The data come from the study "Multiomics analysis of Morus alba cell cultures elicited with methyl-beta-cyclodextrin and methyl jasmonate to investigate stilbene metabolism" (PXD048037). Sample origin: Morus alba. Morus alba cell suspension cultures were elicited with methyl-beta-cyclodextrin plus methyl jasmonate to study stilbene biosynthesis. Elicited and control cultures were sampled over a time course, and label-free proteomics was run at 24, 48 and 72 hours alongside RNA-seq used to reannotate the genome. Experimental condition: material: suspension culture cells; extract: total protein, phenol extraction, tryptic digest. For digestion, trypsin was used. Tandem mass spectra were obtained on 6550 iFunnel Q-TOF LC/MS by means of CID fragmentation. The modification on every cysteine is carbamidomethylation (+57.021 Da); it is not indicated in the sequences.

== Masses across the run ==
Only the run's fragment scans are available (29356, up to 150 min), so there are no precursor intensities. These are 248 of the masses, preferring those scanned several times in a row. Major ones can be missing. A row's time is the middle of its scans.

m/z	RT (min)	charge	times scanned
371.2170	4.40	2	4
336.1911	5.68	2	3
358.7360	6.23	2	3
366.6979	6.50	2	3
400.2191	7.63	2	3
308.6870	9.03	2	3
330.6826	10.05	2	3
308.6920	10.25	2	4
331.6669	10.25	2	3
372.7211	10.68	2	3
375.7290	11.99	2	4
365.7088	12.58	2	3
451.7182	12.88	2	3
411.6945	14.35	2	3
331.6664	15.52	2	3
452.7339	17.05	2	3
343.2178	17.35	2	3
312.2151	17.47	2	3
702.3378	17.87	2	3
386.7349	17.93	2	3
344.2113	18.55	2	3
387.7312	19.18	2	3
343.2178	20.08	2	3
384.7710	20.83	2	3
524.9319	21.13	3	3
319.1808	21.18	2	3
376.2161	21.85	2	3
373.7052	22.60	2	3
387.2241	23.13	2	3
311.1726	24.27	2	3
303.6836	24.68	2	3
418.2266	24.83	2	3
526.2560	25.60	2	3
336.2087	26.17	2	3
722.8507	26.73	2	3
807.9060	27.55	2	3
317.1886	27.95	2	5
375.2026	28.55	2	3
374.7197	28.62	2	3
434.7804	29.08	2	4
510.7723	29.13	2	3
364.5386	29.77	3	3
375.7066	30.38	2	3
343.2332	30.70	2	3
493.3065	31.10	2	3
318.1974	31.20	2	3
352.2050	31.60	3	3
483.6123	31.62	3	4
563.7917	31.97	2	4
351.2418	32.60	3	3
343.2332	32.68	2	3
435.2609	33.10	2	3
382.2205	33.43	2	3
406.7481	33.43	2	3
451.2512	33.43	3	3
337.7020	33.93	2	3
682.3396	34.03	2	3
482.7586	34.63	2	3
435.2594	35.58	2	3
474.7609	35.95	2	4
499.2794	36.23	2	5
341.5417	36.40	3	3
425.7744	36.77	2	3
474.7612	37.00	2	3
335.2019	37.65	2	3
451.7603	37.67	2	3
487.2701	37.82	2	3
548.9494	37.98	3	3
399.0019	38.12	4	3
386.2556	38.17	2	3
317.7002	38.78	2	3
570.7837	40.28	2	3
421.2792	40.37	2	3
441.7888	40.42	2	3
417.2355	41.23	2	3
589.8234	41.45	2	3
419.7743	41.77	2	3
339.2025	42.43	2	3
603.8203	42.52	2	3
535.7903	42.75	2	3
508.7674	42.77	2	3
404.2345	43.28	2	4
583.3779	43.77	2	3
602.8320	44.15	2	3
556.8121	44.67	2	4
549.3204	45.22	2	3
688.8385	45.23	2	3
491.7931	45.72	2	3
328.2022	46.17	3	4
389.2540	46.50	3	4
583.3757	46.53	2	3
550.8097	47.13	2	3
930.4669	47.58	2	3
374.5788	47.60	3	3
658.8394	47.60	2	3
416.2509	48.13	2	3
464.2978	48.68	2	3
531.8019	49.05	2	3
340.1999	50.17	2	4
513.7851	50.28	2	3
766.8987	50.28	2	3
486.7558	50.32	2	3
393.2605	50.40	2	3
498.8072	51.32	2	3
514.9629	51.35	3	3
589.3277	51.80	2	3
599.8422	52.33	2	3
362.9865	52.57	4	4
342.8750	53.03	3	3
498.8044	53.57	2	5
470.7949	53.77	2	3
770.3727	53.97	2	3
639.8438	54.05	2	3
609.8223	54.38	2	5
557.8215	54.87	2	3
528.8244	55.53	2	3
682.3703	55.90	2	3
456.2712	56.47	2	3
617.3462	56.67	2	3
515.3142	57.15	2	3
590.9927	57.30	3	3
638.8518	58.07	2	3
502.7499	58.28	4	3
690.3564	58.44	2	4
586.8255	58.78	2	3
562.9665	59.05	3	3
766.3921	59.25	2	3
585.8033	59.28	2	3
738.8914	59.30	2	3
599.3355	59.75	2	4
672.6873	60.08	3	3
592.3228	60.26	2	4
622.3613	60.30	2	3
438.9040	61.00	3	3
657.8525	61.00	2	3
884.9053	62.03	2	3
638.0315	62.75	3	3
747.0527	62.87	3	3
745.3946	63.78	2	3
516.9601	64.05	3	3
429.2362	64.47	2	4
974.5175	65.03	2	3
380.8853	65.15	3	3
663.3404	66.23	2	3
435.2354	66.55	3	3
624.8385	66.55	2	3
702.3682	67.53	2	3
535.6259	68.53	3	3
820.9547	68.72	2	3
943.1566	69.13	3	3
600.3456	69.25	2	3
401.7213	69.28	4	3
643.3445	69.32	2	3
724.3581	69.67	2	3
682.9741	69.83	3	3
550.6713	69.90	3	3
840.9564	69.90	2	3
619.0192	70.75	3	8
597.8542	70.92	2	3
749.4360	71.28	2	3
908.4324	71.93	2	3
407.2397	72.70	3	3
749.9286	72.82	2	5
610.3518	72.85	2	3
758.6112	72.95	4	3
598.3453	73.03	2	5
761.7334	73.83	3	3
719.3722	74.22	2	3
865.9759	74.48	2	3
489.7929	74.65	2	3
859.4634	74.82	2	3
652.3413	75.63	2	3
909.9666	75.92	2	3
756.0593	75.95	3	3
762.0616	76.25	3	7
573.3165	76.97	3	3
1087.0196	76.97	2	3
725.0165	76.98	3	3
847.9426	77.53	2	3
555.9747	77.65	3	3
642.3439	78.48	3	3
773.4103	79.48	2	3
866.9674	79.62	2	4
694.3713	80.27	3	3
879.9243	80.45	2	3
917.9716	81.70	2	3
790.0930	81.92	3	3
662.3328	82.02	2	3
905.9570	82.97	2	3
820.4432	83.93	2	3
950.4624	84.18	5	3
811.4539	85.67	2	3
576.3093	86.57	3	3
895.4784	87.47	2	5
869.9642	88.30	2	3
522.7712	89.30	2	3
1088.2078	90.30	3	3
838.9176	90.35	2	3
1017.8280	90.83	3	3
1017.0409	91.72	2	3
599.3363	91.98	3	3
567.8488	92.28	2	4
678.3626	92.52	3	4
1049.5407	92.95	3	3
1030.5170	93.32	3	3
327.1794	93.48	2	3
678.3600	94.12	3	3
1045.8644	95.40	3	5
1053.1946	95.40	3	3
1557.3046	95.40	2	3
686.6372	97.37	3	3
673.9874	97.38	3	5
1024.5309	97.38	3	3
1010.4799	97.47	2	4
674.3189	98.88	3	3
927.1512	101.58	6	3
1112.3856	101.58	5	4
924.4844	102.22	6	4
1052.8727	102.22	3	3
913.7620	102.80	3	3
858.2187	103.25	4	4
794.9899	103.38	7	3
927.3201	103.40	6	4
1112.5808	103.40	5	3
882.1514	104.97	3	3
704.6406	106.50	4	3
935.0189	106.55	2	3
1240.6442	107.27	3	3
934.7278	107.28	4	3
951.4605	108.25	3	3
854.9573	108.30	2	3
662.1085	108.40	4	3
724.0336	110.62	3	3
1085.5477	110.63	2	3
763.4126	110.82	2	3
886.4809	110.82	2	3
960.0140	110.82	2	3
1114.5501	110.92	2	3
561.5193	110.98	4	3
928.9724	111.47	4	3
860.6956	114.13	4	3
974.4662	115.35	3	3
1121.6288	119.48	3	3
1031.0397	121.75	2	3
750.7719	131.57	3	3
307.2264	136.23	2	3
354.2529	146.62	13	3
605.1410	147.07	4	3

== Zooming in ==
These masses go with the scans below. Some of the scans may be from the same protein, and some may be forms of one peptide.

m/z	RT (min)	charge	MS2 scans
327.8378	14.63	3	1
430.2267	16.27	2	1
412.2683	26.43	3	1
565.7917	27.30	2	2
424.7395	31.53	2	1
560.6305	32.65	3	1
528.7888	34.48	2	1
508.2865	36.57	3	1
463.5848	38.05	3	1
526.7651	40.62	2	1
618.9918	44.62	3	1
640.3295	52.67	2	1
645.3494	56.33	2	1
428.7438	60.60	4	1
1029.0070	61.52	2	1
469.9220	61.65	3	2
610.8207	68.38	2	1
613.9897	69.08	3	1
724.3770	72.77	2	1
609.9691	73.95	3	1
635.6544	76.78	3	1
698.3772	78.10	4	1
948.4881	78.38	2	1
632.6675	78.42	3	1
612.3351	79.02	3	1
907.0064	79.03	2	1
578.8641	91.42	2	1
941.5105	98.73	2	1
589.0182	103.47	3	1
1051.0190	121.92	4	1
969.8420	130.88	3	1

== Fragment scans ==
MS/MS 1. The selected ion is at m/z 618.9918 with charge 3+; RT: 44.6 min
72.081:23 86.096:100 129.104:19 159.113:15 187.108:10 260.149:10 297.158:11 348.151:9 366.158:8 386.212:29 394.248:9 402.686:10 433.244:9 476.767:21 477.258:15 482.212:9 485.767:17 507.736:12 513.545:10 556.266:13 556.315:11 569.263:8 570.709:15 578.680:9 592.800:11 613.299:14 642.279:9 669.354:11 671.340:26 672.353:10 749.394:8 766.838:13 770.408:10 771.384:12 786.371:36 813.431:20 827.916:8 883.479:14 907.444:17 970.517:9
Interpreted peaks:
72.081	Imm-V
86.096	Imm-L/I
159.113	SV-CO internal
187.108	SV internal
386.212	y3
433.244	b9-H2O^2+
476.767	b10-H2O^2+
477.258	b10-NH3^2+
485.767	b10^2+
556.315	y5
592.800	b12^2+
669.354	b7
671.340	y6
770.408	b8
786.371	y7
813.431	b16^2+
883.479	b9
970.517	b10
Sequences that fit:
- TGGEKPVTISVDDGIRPN (prob. 99%)

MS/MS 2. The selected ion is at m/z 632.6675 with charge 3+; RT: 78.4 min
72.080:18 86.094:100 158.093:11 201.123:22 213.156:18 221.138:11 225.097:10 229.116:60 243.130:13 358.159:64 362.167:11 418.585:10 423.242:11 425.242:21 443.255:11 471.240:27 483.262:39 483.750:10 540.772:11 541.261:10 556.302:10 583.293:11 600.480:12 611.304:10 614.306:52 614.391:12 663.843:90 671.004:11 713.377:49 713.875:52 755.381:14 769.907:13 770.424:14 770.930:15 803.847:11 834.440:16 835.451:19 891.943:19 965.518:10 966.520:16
Interpreted peaks:
72.080	Imm-V
86.094	Imm-L/I
158.093	y1-NH3
201.123	a2
225.097	SH internal
229.116	b2
358.159	b3
362.167	VFD internal
471.240	b4
483.262	y8^2+
540.772	y9^2+
614.306	y10^2+
663.843	y11^2+
713.377	y12^2+
713.875	y12^2+ isotope
755.381	y6
769.907	y13^2+
834.440	y14^2+
891.943	y15^2+
965.518	y8
Sequences that fit:
- LDEIVVFDPLSHDQLR (prob. 99%)

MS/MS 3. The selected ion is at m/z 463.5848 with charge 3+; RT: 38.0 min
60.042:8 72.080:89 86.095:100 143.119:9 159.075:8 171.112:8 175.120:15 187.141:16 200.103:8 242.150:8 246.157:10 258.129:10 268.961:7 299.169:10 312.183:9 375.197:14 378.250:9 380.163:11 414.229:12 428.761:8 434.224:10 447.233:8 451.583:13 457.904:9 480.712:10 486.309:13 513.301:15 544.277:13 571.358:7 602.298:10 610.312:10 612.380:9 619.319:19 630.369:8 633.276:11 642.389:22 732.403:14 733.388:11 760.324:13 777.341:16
Interpreted peaks:
72.080	Imm-V
86.095	Imm-L/I
143.119	a2
171.112	b2
175.120	y1
242.150	b3
246.157	y2
544.277	b6
602.298	y5-NH3
619.319	y5
732.403	y6
Sequences that fit:
- VAATNSLLSK[+43.0058]DAR (prob. 90%)

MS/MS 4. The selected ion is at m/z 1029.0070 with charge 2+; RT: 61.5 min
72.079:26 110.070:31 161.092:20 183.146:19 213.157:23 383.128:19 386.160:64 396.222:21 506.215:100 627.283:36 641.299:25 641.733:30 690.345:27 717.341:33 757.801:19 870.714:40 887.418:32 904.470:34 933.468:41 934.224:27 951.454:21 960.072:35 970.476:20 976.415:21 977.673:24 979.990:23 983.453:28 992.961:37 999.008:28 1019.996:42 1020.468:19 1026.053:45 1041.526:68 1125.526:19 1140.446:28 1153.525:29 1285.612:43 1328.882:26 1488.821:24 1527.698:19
Interpreted peaks:
72.079	Imm-V
110.070	Imm-H
213.157	b2
506.215	y4
641.299	b6-H2O
690.345	y6
887.418	b8
904.470	y8
970.476	y17-H2O^2+
1019.996	p-H2O^2+
1020.468	p-NH3^2+
1041.526	y9
1125.526	a10
1153.525	b10
1285.612	y11
1527.698	y13
Sequences that fit:
- VLSTEEIDEHLTAISERD (prob. 90%)

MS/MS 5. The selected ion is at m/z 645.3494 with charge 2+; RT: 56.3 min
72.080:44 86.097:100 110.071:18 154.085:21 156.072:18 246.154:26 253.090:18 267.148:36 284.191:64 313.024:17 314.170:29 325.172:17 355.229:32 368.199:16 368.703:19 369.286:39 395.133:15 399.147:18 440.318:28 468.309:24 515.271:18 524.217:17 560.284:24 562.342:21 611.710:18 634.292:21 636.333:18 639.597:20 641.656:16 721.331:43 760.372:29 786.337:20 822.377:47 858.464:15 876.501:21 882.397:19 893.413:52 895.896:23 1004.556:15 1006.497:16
Interpreted peaks:
86.097	Imm-L/I
246.154	y2
284.191	b3
636.333	p-H2O^2+
721.331	y7
822.377	y8
858.464	b9
893.413	y9
1006.497	y10
Sequences that fit:
- LGLLATGMTADAR (prob. 99%)

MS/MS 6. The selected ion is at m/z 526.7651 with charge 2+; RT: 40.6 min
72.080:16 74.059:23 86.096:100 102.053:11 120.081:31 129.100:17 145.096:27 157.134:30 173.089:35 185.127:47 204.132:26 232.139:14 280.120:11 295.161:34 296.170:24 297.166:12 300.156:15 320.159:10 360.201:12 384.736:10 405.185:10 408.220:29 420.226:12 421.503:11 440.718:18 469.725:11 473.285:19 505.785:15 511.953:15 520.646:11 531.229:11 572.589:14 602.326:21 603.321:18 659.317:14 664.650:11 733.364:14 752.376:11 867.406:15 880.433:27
Interpreted peaks:
74.059	a1
86.096	Imm-L/I
102.053	Imm-E
120.081	Imm-F
145.096	a2
173.089	b2
232.139	y2
320.159	b3
360.201	y3
440.718	y7^2+
473.285	y4
602.326	y5
733.364	y6
880.433	y7
Sequences that fit:
- TAFMEIQGR (prob. 99%)

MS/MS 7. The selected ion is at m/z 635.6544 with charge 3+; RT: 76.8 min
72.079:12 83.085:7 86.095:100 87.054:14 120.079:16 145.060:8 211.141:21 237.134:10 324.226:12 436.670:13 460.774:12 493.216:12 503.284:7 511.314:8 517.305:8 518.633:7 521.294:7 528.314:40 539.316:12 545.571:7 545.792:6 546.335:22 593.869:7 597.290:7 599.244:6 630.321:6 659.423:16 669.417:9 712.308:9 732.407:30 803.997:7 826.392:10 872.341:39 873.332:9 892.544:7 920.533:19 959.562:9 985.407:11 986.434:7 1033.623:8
Interpreted peaks:
72.079	Imm-V
86.095	Imm-L/I
87.054	Imm-N
120.079	Imm-F
237.134	b2
436.670	y6^2+
460.774	b8^2+
493.216	y7^2+
517.305	b9^2+
546.335	b5
597.290	y4
659.423	b6
712.308	y5
826.392	y13-NH3^2+
872.341	y6
892.544	a8
920.533	b8
985.407	y7
1033.623	b9
Sequences that fit:
- VHPLVIFNICDCYVR (prob. 99%)

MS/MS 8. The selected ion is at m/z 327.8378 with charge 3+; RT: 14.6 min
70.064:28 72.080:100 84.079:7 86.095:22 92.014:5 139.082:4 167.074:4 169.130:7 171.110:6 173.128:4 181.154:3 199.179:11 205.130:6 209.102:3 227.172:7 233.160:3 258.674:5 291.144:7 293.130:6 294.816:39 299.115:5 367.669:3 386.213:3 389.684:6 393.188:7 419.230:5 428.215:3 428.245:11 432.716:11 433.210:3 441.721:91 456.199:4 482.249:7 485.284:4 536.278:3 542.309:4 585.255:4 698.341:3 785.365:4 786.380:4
Interpreted peaks:
70.064	Imm-P
72.080	Imm-V
84.079	Imm-K-NH3
86.095	Imm-L/I
169.130	a2
293.130	y5^2+
389.684	b7^2+
393.188	y7^2+
432.716	y8-H2O^2+
441.721	y8^2+
585.255	y5
698.341	y6
785.365	y7
Sequences that fit:
- VPSLEHDGK (prob. 90%)

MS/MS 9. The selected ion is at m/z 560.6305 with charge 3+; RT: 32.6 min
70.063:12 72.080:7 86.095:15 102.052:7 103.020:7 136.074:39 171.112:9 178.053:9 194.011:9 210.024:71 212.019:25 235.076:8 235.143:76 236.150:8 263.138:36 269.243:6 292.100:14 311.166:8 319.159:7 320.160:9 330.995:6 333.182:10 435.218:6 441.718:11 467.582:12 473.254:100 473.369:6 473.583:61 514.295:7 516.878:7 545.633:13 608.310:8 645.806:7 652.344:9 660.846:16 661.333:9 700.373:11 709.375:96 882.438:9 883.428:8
Interpreted peaks:
70.063	Imm-P
72.080	Imm-V
86.095	Imm-L/I
136.074	Imm-Y
235.143	a2
263.138	b2
319.159	y3
441.718	y8^2+
473.254	y13^3+
660.846	y12^2+
700.373	y13-H2O^2+
709.375	y13^2+
Sequences that fit:
- VYPPNKVPSLEHDGK (prob. 90%)

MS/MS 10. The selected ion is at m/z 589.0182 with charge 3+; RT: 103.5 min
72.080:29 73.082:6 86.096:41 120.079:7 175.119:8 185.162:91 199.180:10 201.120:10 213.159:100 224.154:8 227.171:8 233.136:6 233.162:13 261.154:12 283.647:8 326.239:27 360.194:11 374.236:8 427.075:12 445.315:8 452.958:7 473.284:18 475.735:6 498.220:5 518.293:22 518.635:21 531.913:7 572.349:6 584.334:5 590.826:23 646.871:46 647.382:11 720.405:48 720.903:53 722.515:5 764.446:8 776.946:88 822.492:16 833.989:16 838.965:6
Interpreted peaks:
72.080	Imm-V
73.082	Imm-V isotope
86.096	Imm-L/I
120.079	Imm-F
175.119	y1
185.162	a2
213.159	b2
326.239	b3
360.194	y4
473.284	y5
572.349	y6
646.871	y12^2+
720.405	y13^2+
720.903	y13^2+ isotope
776.946	y14^2+
822.492	y8
Sequences that fit:
- VILFIDEIHLVLGAGR (prob. 99%)

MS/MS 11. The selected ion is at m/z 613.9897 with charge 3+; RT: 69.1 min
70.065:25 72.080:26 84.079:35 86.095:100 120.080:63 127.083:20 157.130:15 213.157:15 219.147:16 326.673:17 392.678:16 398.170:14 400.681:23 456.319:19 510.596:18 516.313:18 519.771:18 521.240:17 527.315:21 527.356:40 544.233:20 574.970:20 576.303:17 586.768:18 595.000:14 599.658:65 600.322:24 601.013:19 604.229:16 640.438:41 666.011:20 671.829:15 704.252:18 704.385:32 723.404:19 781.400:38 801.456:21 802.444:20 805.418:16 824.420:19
Interpreted peaks:
70.065	Imm-P
72.080	Imm-V
86.095	Imm-L/I
120.080	Imm-F
456.319	y4
527.356	y5
544.233	b10^2+
640.438	y6
704.385	y13^2+
781.400	y14-NH3^2+
Sequences that fit:
- GGFK[+43.0058]DTHADDLLAPVLK (prob. 35%)

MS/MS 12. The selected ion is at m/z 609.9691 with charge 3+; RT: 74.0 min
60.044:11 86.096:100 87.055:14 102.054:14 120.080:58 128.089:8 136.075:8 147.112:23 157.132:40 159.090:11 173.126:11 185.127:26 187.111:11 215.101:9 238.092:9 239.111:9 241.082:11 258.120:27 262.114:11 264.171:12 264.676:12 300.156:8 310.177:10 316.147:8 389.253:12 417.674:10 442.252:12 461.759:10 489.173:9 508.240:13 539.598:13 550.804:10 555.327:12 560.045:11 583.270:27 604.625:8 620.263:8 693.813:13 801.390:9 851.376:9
Interpreted peaks:
60.044	Imm-S
86.096	Imm-L/I
87.055	Imm-N
102.054	Imm-E
120.080	Imm-F
136.075	Imm-Y
147.112	y1
157.132	a2
159.090	Imm-W
185.127	b2
258.120	AW internal
310.177	y2
442.252	b4
508.240	y8^2+
555.327	b5
583.270	y5
851.376	y7-NH3
Sequences that fit:
- LAAWLEEFNK[+43.0058]SDAYK (prob. 90%)

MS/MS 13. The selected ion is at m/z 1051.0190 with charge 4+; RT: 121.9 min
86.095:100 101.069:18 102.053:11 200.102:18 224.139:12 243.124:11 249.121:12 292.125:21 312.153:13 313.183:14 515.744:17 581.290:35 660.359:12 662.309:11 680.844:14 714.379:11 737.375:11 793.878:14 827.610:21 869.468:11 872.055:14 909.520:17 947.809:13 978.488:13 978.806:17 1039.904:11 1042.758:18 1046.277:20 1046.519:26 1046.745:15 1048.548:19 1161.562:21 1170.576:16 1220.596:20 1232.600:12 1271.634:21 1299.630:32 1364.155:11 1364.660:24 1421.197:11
Interpreted peaks:
86.095	Imm-L/I
200.102	AQ internal
292.125	b3
660.359	y6
662.309	b6
947.809	y26^3+
1046.519	p-H2O^4+
1046.745	p-NH3^4+
1048.548	y19^2+
1161.562	b11
1170.576	y21^2+
1232.600	b12
1271.634	y23^2+
1364.660	y25^2+
1421.197	y26^2+
Sequences that fit:
- YGAIQEVESAIAQLEGTTDEN[+0.9840]LMLTETVGPEHIAEVVSR (prob. 45%)

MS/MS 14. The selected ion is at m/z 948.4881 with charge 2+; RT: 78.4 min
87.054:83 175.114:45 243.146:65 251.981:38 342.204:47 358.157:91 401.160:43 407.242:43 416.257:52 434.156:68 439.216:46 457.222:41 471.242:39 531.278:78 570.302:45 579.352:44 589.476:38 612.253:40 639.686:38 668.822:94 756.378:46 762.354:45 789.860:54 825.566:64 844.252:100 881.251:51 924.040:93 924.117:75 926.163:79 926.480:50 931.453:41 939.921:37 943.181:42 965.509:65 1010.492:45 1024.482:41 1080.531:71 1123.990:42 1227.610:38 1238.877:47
Same neutral mass as scan 2, in a different charge state and at about the same time. Shared peaks include scan 2's b3, b4 and y8.
Interpreted peaks:
358.157	b3
416.257	y3
471.242	b4
531.278	y4
570.302	b5
965.509	y8
1080.531	y9
1227.610	y10
Sequences that fit:
- LDEIVVFDPLSHDQLR (prob. 90%)

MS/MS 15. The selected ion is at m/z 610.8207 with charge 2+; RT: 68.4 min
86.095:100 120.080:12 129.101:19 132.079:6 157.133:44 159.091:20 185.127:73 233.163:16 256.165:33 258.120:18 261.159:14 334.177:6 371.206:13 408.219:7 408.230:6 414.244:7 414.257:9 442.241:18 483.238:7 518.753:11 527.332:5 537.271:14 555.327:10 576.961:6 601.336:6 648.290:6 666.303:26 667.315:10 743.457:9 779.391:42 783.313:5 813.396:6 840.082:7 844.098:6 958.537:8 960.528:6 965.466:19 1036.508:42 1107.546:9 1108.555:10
Relative to scan 12, the neutral mass is about 607.26 Da lighter. The peaks in common include that scan's b2, b4 and b5.
Interpreted peaks:
86.095	Imm-L/I
120.080	Imm-F
129.101	y1-H2O
157.133	a2
159.091	Imm-W
185.127	b2
256.165	b3
261.159	y2
371.206	AWL internal
408.219	y3
442.241	b4
483.238	y7^2+
518.753	y8^2+
527.332	a5
537.271	y4
555.327	b5
648.290	y5-H2O
666.303	y5
779.391	y6
965.466	y7
1036.508	y8
1107.546	y9
1108.555	y9 isotope
Sequences that fit:
- LAAWLEEFNK (prob. 99%)

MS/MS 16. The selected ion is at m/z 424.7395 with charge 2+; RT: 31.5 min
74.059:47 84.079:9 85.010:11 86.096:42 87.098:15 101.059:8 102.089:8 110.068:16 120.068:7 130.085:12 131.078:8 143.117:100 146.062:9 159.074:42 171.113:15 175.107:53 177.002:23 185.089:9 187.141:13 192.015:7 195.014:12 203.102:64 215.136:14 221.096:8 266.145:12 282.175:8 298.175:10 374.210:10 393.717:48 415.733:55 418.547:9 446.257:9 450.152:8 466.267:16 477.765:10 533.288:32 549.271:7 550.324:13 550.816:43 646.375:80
Interpreted peaks:
74.059	a1
84.079	Imm-K-NH3
86.096	Imm-L/I
130.085	y1-NH3
175.107	a2
185.089	b2-H2O
187.141	TL-CO internal
203.102	b2
215.136	TL internal
298.175	b3-H2O
374.210	y7^2+
415.733	p-H2O^2+
446.257	y4
533.288	y5
646.375	y6
Sequences that fit:
- TTLSDLAK (prob. 95%)

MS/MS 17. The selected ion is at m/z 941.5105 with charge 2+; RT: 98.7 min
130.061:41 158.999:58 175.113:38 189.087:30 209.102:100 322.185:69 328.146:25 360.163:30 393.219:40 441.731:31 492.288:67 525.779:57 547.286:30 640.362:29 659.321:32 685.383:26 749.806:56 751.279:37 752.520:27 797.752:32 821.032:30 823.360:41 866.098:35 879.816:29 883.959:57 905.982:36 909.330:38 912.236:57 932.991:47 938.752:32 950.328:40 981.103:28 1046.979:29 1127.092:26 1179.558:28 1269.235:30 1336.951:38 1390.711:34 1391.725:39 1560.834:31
Interpreted peaks:
209.102	b2
322.185	b3
393.219	b4
492.288	b5
905.982	y16^2+
932.991	p-NH3^2+
1390.711	y12
1391.725	y12 isotope
1560.834	y14
Sequences that fit:
- AHIAVFNTLLQVLDDGR (prob. 90%)

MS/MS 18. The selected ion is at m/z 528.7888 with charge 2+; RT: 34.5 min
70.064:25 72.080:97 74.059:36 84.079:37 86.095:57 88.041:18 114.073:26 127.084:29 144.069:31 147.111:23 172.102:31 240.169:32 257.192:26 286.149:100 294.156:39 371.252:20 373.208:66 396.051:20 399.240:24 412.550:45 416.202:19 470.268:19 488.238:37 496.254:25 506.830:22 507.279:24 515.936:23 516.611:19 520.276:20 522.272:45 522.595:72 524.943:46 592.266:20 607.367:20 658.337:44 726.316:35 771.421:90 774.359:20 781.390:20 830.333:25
Interpreted peaks:
70.064	Imm-P
84.079	Imm-K-NH3
86.095	Imm-L/I
147.111	y1
286.149	b2
373.208	y3
399.240	b3
488.238	y4
520.276	p-NH3^2+
658.337	y6
771.421	y7
Sequences that fit:
- NK[+43.0058]LGLDPEK (prob. 90%)

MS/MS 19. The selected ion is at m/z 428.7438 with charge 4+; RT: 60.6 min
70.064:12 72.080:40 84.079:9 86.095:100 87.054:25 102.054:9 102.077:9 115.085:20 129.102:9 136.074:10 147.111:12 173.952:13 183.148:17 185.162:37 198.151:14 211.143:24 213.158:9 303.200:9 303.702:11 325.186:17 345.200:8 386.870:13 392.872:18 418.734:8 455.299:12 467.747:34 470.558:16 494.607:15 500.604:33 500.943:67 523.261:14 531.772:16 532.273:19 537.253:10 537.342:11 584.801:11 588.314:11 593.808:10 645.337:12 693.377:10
Interpreted peaks:
70.064	Imm-P
72.080	Imm-V
84.079	Imm-K-NH3
86.095	Imm-L/I
87.054	Imm-N
129.102	y1-H2O
136.074	Imm-Y
147.111	y1
183.148	PI-CO internal
185.162	a2
211.143	PI internal
213.158	b2
325.186	PIN internal
467.747	y7^2+
500.604	y12^3+
523.261	y8-NH3^2+
531.772	y8^2+
532.273	y8^2+ isotope
537.342	b5
588.314	y9^2+
645.337	y10^2+
693.377	b12-NH3^2+
Sequences that fit:
- LVPINLQNRPAWYK (prob. 90%)

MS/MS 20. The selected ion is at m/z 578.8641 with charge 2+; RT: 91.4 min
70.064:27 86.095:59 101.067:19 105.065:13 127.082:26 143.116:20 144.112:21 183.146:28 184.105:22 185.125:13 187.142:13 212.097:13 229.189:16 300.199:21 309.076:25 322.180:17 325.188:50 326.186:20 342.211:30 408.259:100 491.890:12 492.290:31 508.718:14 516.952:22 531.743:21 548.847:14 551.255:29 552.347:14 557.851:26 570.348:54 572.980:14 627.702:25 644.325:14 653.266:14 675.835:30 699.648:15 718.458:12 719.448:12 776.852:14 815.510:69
Interpreted peaks:
70.064	Imm-P
86.095	Imm-L/I
144.112	a1
325.188	b3-NH3
342.211	b3
408.259	y7^2+
492.290	y4
552.347	b5
570.348	p-NH3^2+
718.458	y6
815.510	y7
Sequences that fit:
- K[+43.0058]GLPILGIFR (prob. 35%)

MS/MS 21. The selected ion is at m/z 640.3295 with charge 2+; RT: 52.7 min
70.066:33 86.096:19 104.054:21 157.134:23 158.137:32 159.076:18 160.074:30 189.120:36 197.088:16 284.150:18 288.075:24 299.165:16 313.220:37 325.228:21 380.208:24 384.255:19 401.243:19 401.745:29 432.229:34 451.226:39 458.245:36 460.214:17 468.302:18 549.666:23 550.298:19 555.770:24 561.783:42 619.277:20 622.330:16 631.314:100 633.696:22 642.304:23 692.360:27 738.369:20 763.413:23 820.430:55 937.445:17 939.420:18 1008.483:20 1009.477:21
Interpreted peaks:
86.096	Imm-L/I
104.054	Imm-M
451.226	y3
460.214	b5
550.298	y4
631.314	p-H2O^2+
692.360	y6
763.413	y7
820.430	y8
1008.483	y10
1009.477	y10 isotope
Sequences that fit:
- IGTGMGAAAVFER (prob. 99%)

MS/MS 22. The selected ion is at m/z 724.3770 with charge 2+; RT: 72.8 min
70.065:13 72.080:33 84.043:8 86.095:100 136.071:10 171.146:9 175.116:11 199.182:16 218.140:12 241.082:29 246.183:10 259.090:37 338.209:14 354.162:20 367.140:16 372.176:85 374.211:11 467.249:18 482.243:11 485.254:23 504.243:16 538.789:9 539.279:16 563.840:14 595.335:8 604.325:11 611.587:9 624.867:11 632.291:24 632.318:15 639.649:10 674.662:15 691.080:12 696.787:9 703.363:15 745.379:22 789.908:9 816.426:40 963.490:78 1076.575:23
Interpreted peaks:
84.043	Imm-E-H2O
86.095	Imm-L/I
175.116	y1
241.082	b2-H2O
259.090	b2
354.162	b3-H2O
372.176	b3
467.249	b4-H2O
482.243	y8^2+
485.254	b4
504.243	y4
538.789	y9^2+
595.335	y10^2+
632.291	y5
632.318	b5
703.363	b6
745.379	y6
816.426	y7
963.490	y8
1076.575	y9
Sequences that fit:
- EELLFALQEAER (prob. 99%)

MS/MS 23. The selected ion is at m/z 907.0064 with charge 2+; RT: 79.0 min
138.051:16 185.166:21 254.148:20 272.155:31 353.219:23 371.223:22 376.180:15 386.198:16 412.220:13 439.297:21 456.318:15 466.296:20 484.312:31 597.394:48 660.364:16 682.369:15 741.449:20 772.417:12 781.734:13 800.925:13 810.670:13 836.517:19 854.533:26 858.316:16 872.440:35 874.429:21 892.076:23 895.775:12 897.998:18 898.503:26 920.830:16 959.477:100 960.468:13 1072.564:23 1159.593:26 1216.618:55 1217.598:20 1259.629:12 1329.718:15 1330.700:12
Interpreted peaks:
185.166	a2
353.219	b4-H2O
371.223	b4
386.198	y3-NH3
456.318	a5
466.296	b5-H2O
484.312	b5
597.394	b6
660.364	y6
741.449	b8
772.417	y15^2+
800.925	y16^2+
836.517	b9-H2O
854.533	b9
872.440	y8
897.998	p-H2O^2+
898.503	p-NH3^2+
959.477	y9
1072.564	y10
1159.593	y11
1216.618	y12
1329.718	y13
Sequences that fit:
- VIGTLLGSISPDGTVDIR (prob. 99%)

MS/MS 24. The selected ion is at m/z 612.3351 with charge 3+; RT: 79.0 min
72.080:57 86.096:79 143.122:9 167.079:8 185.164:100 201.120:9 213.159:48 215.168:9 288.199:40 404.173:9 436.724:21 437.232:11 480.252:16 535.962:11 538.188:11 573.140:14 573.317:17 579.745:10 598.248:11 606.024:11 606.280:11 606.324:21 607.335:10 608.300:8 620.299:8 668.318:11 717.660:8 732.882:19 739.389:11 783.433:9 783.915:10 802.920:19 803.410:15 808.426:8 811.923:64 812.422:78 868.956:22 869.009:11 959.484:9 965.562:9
Interpreted peaks: no assignments
Sequences that fit: unidentified

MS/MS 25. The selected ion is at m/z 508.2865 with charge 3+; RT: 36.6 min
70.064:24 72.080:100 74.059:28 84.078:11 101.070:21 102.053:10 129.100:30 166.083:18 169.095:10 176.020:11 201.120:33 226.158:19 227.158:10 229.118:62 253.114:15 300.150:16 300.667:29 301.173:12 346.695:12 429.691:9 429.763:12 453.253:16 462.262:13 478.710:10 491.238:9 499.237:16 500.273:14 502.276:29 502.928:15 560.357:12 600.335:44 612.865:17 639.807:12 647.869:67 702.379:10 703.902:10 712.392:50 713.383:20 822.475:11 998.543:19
Interpreted peaks:
70.064	Imm-P
72.080	Imm-V
74.059	y1^2+
101.070	Imm-Q
102.053	Imm-E
169.095	AP internal
201.120	a2
229.118	b2
300.150	b3
300.667	y5^2+
453.253	b9-H2O^2+
462.262	b9^2+
502.276	p-H2O^3+
600.335	y5
647.869	y12^2+
712.392	y13^2+
822.475	b8
998.543	y9
Sequences that fit:
- VEAPKPSLTPEQVK (prob. 99%)

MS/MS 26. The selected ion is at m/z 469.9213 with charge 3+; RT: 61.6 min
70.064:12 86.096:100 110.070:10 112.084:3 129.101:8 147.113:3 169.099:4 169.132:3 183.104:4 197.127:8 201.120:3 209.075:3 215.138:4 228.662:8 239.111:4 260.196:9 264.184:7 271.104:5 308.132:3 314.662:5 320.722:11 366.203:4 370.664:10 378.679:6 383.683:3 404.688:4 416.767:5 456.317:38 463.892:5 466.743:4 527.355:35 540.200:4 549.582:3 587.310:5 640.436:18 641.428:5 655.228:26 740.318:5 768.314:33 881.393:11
Interpreted peaks:
70.064	Imm-P
86.096	Imm-L/I
110.070	Imm-H
129.101	y1-H2O
147.113	y1
169.132	PV-CO internal
197.127	PV internal
228.662	y4^2+
239.111	TH internal
260.196	y2
264.184	y5^2+
320.722	y6^2+
456.317	y4
527.355	y5
540.200	b5
640.436	y6
655.228	b6
740.318	a7
768.314	b7
881.393	b8
Sequences that fit:
- DTHADDLLAPVLK (prob. 99%)

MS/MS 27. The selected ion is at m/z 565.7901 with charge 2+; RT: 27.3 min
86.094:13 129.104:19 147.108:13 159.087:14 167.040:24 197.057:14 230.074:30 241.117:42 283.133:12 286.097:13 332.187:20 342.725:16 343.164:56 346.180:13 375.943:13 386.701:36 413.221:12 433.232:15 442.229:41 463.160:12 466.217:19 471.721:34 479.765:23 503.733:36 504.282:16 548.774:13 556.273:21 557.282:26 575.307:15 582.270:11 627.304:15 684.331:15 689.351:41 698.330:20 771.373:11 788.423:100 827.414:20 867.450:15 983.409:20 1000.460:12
Interpreted peaks:
86.094	Imm-L/I
230.074	b3
332.187	y3
343.164	b4
433.232	y4
442.229	b5
479.765	y10^2+
504.282	y5
556.273	b6
557.282	p-NH3^2+
575.307	y6
627.304	b7
689.351	y7
698.330	b8
788.423	y8
Sequences that fit:
- N[+0.9840]GGLVNAATGQK (prob. 90%)

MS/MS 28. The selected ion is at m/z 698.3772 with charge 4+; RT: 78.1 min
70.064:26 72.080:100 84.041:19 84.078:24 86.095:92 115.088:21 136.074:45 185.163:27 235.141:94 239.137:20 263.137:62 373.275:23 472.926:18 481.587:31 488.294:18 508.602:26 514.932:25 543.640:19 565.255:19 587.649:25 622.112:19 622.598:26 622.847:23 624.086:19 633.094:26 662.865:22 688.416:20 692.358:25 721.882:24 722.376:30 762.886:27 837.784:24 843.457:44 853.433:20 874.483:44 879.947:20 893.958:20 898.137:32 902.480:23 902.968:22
Interpreted peaks:
70.064	Imm-P
72.080	Imm-V
86.095	Imm-L/I
136.074	Imm-Y
235.141	a2
263.137	b2
373.275	y3
688.416	y6
843.457	y23^3+
874.483	y8
893.958	b16-NH3^2+
902.480	b16^2+
Sequences that fit:
- VYPPNK[+43.0058]VPSLEHDGKVIGESLDLIK (prob. 20%)
- VYPPNKVPSLEHDGK[+43.0058]VIGESLDLIK (prob. 10%)
The fragments leave the site open.

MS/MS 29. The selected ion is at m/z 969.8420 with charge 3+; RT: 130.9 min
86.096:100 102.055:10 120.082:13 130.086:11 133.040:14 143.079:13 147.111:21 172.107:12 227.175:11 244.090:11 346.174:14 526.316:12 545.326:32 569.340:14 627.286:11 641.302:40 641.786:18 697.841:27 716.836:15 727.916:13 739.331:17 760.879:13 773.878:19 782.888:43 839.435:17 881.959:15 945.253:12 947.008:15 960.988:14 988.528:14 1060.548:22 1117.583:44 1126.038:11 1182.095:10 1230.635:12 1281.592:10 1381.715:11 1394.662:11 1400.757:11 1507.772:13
Interpreted peaks:
86.096	Imm-L/I
102.055	Imm-E
130.086	y1-NH3
147.111	y1
227.175	LI internal
244.090	DQ internal
545.326	y5
641.302	b12^2+
697.841	b13^2+
773.878	b15-H2O^2+
782.888	b15^2+
839.435	b16^2+
988.528	y9
1117.583	y10
1182.095	b22^2+
1230.635	y11
1281.592	b12
1394.662	b13
1400.757	y13
1507.772	b14
Sequences that fit:
- ACGDTHLAVDQLILGLLEDSQIGDLLK (prob. 90%)

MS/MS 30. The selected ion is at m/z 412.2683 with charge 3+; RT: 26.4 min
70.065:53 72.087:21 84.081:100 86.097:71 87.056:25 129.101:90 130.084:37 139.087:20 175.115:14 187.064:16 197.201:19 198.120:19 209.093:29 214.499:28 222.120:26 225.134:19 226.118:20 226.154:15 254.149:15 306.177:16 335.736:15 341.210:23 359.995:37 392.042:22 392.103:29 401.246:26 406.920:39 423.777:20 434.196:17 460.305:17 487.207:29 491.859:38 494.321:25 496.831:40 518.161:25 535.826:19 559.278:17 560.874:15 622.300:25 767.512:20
Interpreted peaks:
70.065	Imm-P
84.081	Imm-K-NH3
86.097	Imm-L/I
87.056	a1
129.101	y1-H2O
130.084	y1-NH3
225.134	b2-H2O
226.118	b2-NH3
460.305	y4
494.321	b9^2+
496.831	y9^2+
560.874	y10^2+
767.512	y7
Sequences that fit:
- NKPKPPIVITK (prob. 99%)

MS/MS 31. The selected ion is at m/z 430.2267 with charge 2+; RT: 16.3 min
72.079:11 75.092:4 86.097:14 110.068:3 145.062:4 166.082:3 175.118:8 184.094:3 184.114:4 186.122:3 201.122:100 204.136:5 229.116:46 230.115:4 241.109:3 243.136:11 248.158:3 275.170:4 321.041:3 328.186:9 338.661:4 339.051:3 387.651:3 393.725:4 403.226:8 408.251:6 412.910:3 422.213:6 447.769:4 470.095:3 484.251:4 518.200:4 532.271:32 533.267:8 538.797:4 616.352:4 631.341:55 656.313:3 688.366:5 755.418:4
Interpreted peaks:
72.079	Imm-V
86.097	Imm-L/I
186.122	y2-H2O
201.122	a2
204.136	y2
229.116	b2
275.170	y3
328.186	b3
403.226	y4
532.271	y5
631.341	y6
656.313	b6
Sequences that fit:
- DLVEQAGK (prob. 90%)

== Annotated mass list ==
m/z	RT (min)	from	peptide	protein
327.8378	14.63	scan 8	VPSLEHDGK	glutathione transferase (W9QWL1)
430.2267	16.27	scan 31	DLVEQAGK	Chaperone protein (W9RSC3)
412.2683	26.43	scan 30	NKPKPPIVITK	AT-hook motif nuclear-localized protein (W9R2C7)
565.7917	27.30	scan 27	N[+0.9840]GGLVNAATGQK	Chaperone protein (W9RSC3)
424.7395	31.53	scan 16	TTLSDLAK	acetyl-CoA C-acyltransferase (W9RJR4)
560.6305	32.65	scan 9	VYPPNKVPSLEHDGK	glutathione transferase (W9QWL1)
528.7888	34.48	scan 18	NK[+43.0058]LGLDPEK	acetyl-CoA C-acyltransferase (W9RJR4)
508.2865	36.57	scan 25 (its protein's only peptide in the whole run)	VEAPKPSLTPEQVK	UBX domain-containing protein 1 (W9RP67) (rests on one peptide)
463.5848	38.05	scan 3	VAATNSLLSK[+43.0058]DAR	acetyl-CoA C-acyltransferase (W9RJR4)
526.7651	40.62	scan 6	TAFMEIQGR	Prefoldin subunit 1 (W9RLK5)
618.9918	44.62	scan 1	TGGEKPVTISVDDGIRPN	acetyl-CoA C-acyltransferase (W9RJR4)
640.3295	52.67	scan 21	IGTGMGAAAVFER	acetyl-CoA C-acyltransferase (W9RJR4)
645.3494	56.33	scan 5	LGLLATGMTADAR	Proteasome subunit alpha type-6 (W9SHH6)
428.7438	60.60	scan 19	LVPINLQNRPAWYK	glutathione transferase (W9QWL1)
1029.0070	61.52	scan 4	VLSTEEIDEHLTAISERD	Proteasome subunit alpha type-6 (W9SHH6)
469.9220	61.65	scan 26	DTHADDLLAPVLK	acetyl-CoA C-acyltransferase (W9RJR4)
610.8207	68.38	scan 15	LAAWLEEFNK	glutathione transferase (W9QWL1)
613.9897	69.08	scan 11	GGFK[+43.0058]DTHADDLLAPVLK (only a guess)	acetyl-CoA C-acyltransferase (W9RJR4), if the peptide is right
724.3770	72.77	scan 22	EELLFALQEAER	Chaperone protein (W9RSC3)
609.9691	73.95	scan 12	LAAWLEEFNK[+43.0058]SDAYK	glutathione transferase (W9QWL1)
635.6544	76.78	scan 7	VHPLVIFNICDCYVR	Eukaryotic translation initiation factor 3 subunit F (W9RL72)
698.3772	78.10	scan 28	VYPPNK[+43.0058]VPSLEHDGKVIGESLDLIK (only a guess)	glutathione transferase (W9QWL1), if the peptide is right
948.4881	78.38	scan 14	LDEIVVFDPLSHDQLR	Chaperone protein (W9RSC3)
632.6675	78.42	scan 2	LDEIVVFDPLSHDQLR	Chaperone protein (W9RSC3)
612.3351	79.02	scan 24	unknown	-
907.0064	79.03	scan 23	VIGTLLGSISPDGTVDIR	Eukaryotic translation initiation factor 3 subunit F (W9RL72)
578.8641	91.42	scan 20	K[+43.0058]GLPILGIFR (only a guess)	acetyl-CoA C-acyltransferase (W9RJR4), if the peptide is right
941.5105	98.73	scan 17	AHIAVFNTLLQVLDDGR	Chaperone protein (W9RSC3)
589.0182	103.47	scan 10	VILFIDEIHLVLGAGR	Chaperone protein (W9RSC3)
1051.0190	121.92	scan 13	YGAIQEVESAIAQLEGTTDEN[+0.9840]LMLTETVGPEHIAEVVSR (only a guess)	Chaperone protein (W9RSC3), if the peptide is right
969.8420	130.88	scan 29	ACGDTHLAVDQLILGLLEDSQIGDLLK	Chaperone protein (W9RSC3)

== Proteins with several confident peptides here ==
- Scans 1, 3, 16, 18, 21 and 26: 6 peptides of acetyl-CoA C-acyltransferase (L484_017921, W9RJR4, Morus notabilis). These scans cover residues 74-86, 252-277, 375-383, 428-440 and 452-464 of its 464 residues. Scans 11 and 20 may belong here too.
- Scans 2, 10, 14, 17, 22, 27, 29 and 31: 7 peptides of Chaperone protein (L484_004713, W9RSC3, Morus notabilis). These scans cover residues 103-129, 171-178, 275-290, 482-493, 683-699, 759-774 and 864-875 of its 911 residues. Scan 13 may belong here too.
- Scans 4 and 5: 2 peptides of Proteasome subunit alpha type-6 (L484_008166, W9SHH6, Morus notabilis). These scans cover residues 129-141 and 282-299 of its 299 residues.
- Scans 7 and 23: 2 peptides of Eukaryotic translation initiation factor 3 subunit F (L484_026379, W9RL72, Morus notabilis). These scans cover residues 19-33 and 41-58 of its 215 residues.
- Scans 8, 9, 12, 15 and 19: 5 peptides of glutathione transferase (L484_005714, W9QWL1, Morus notabilis). These scans cover residues 58-71, 74-88 and 214-228 of its 418 residues. Scan 28 may belong here too.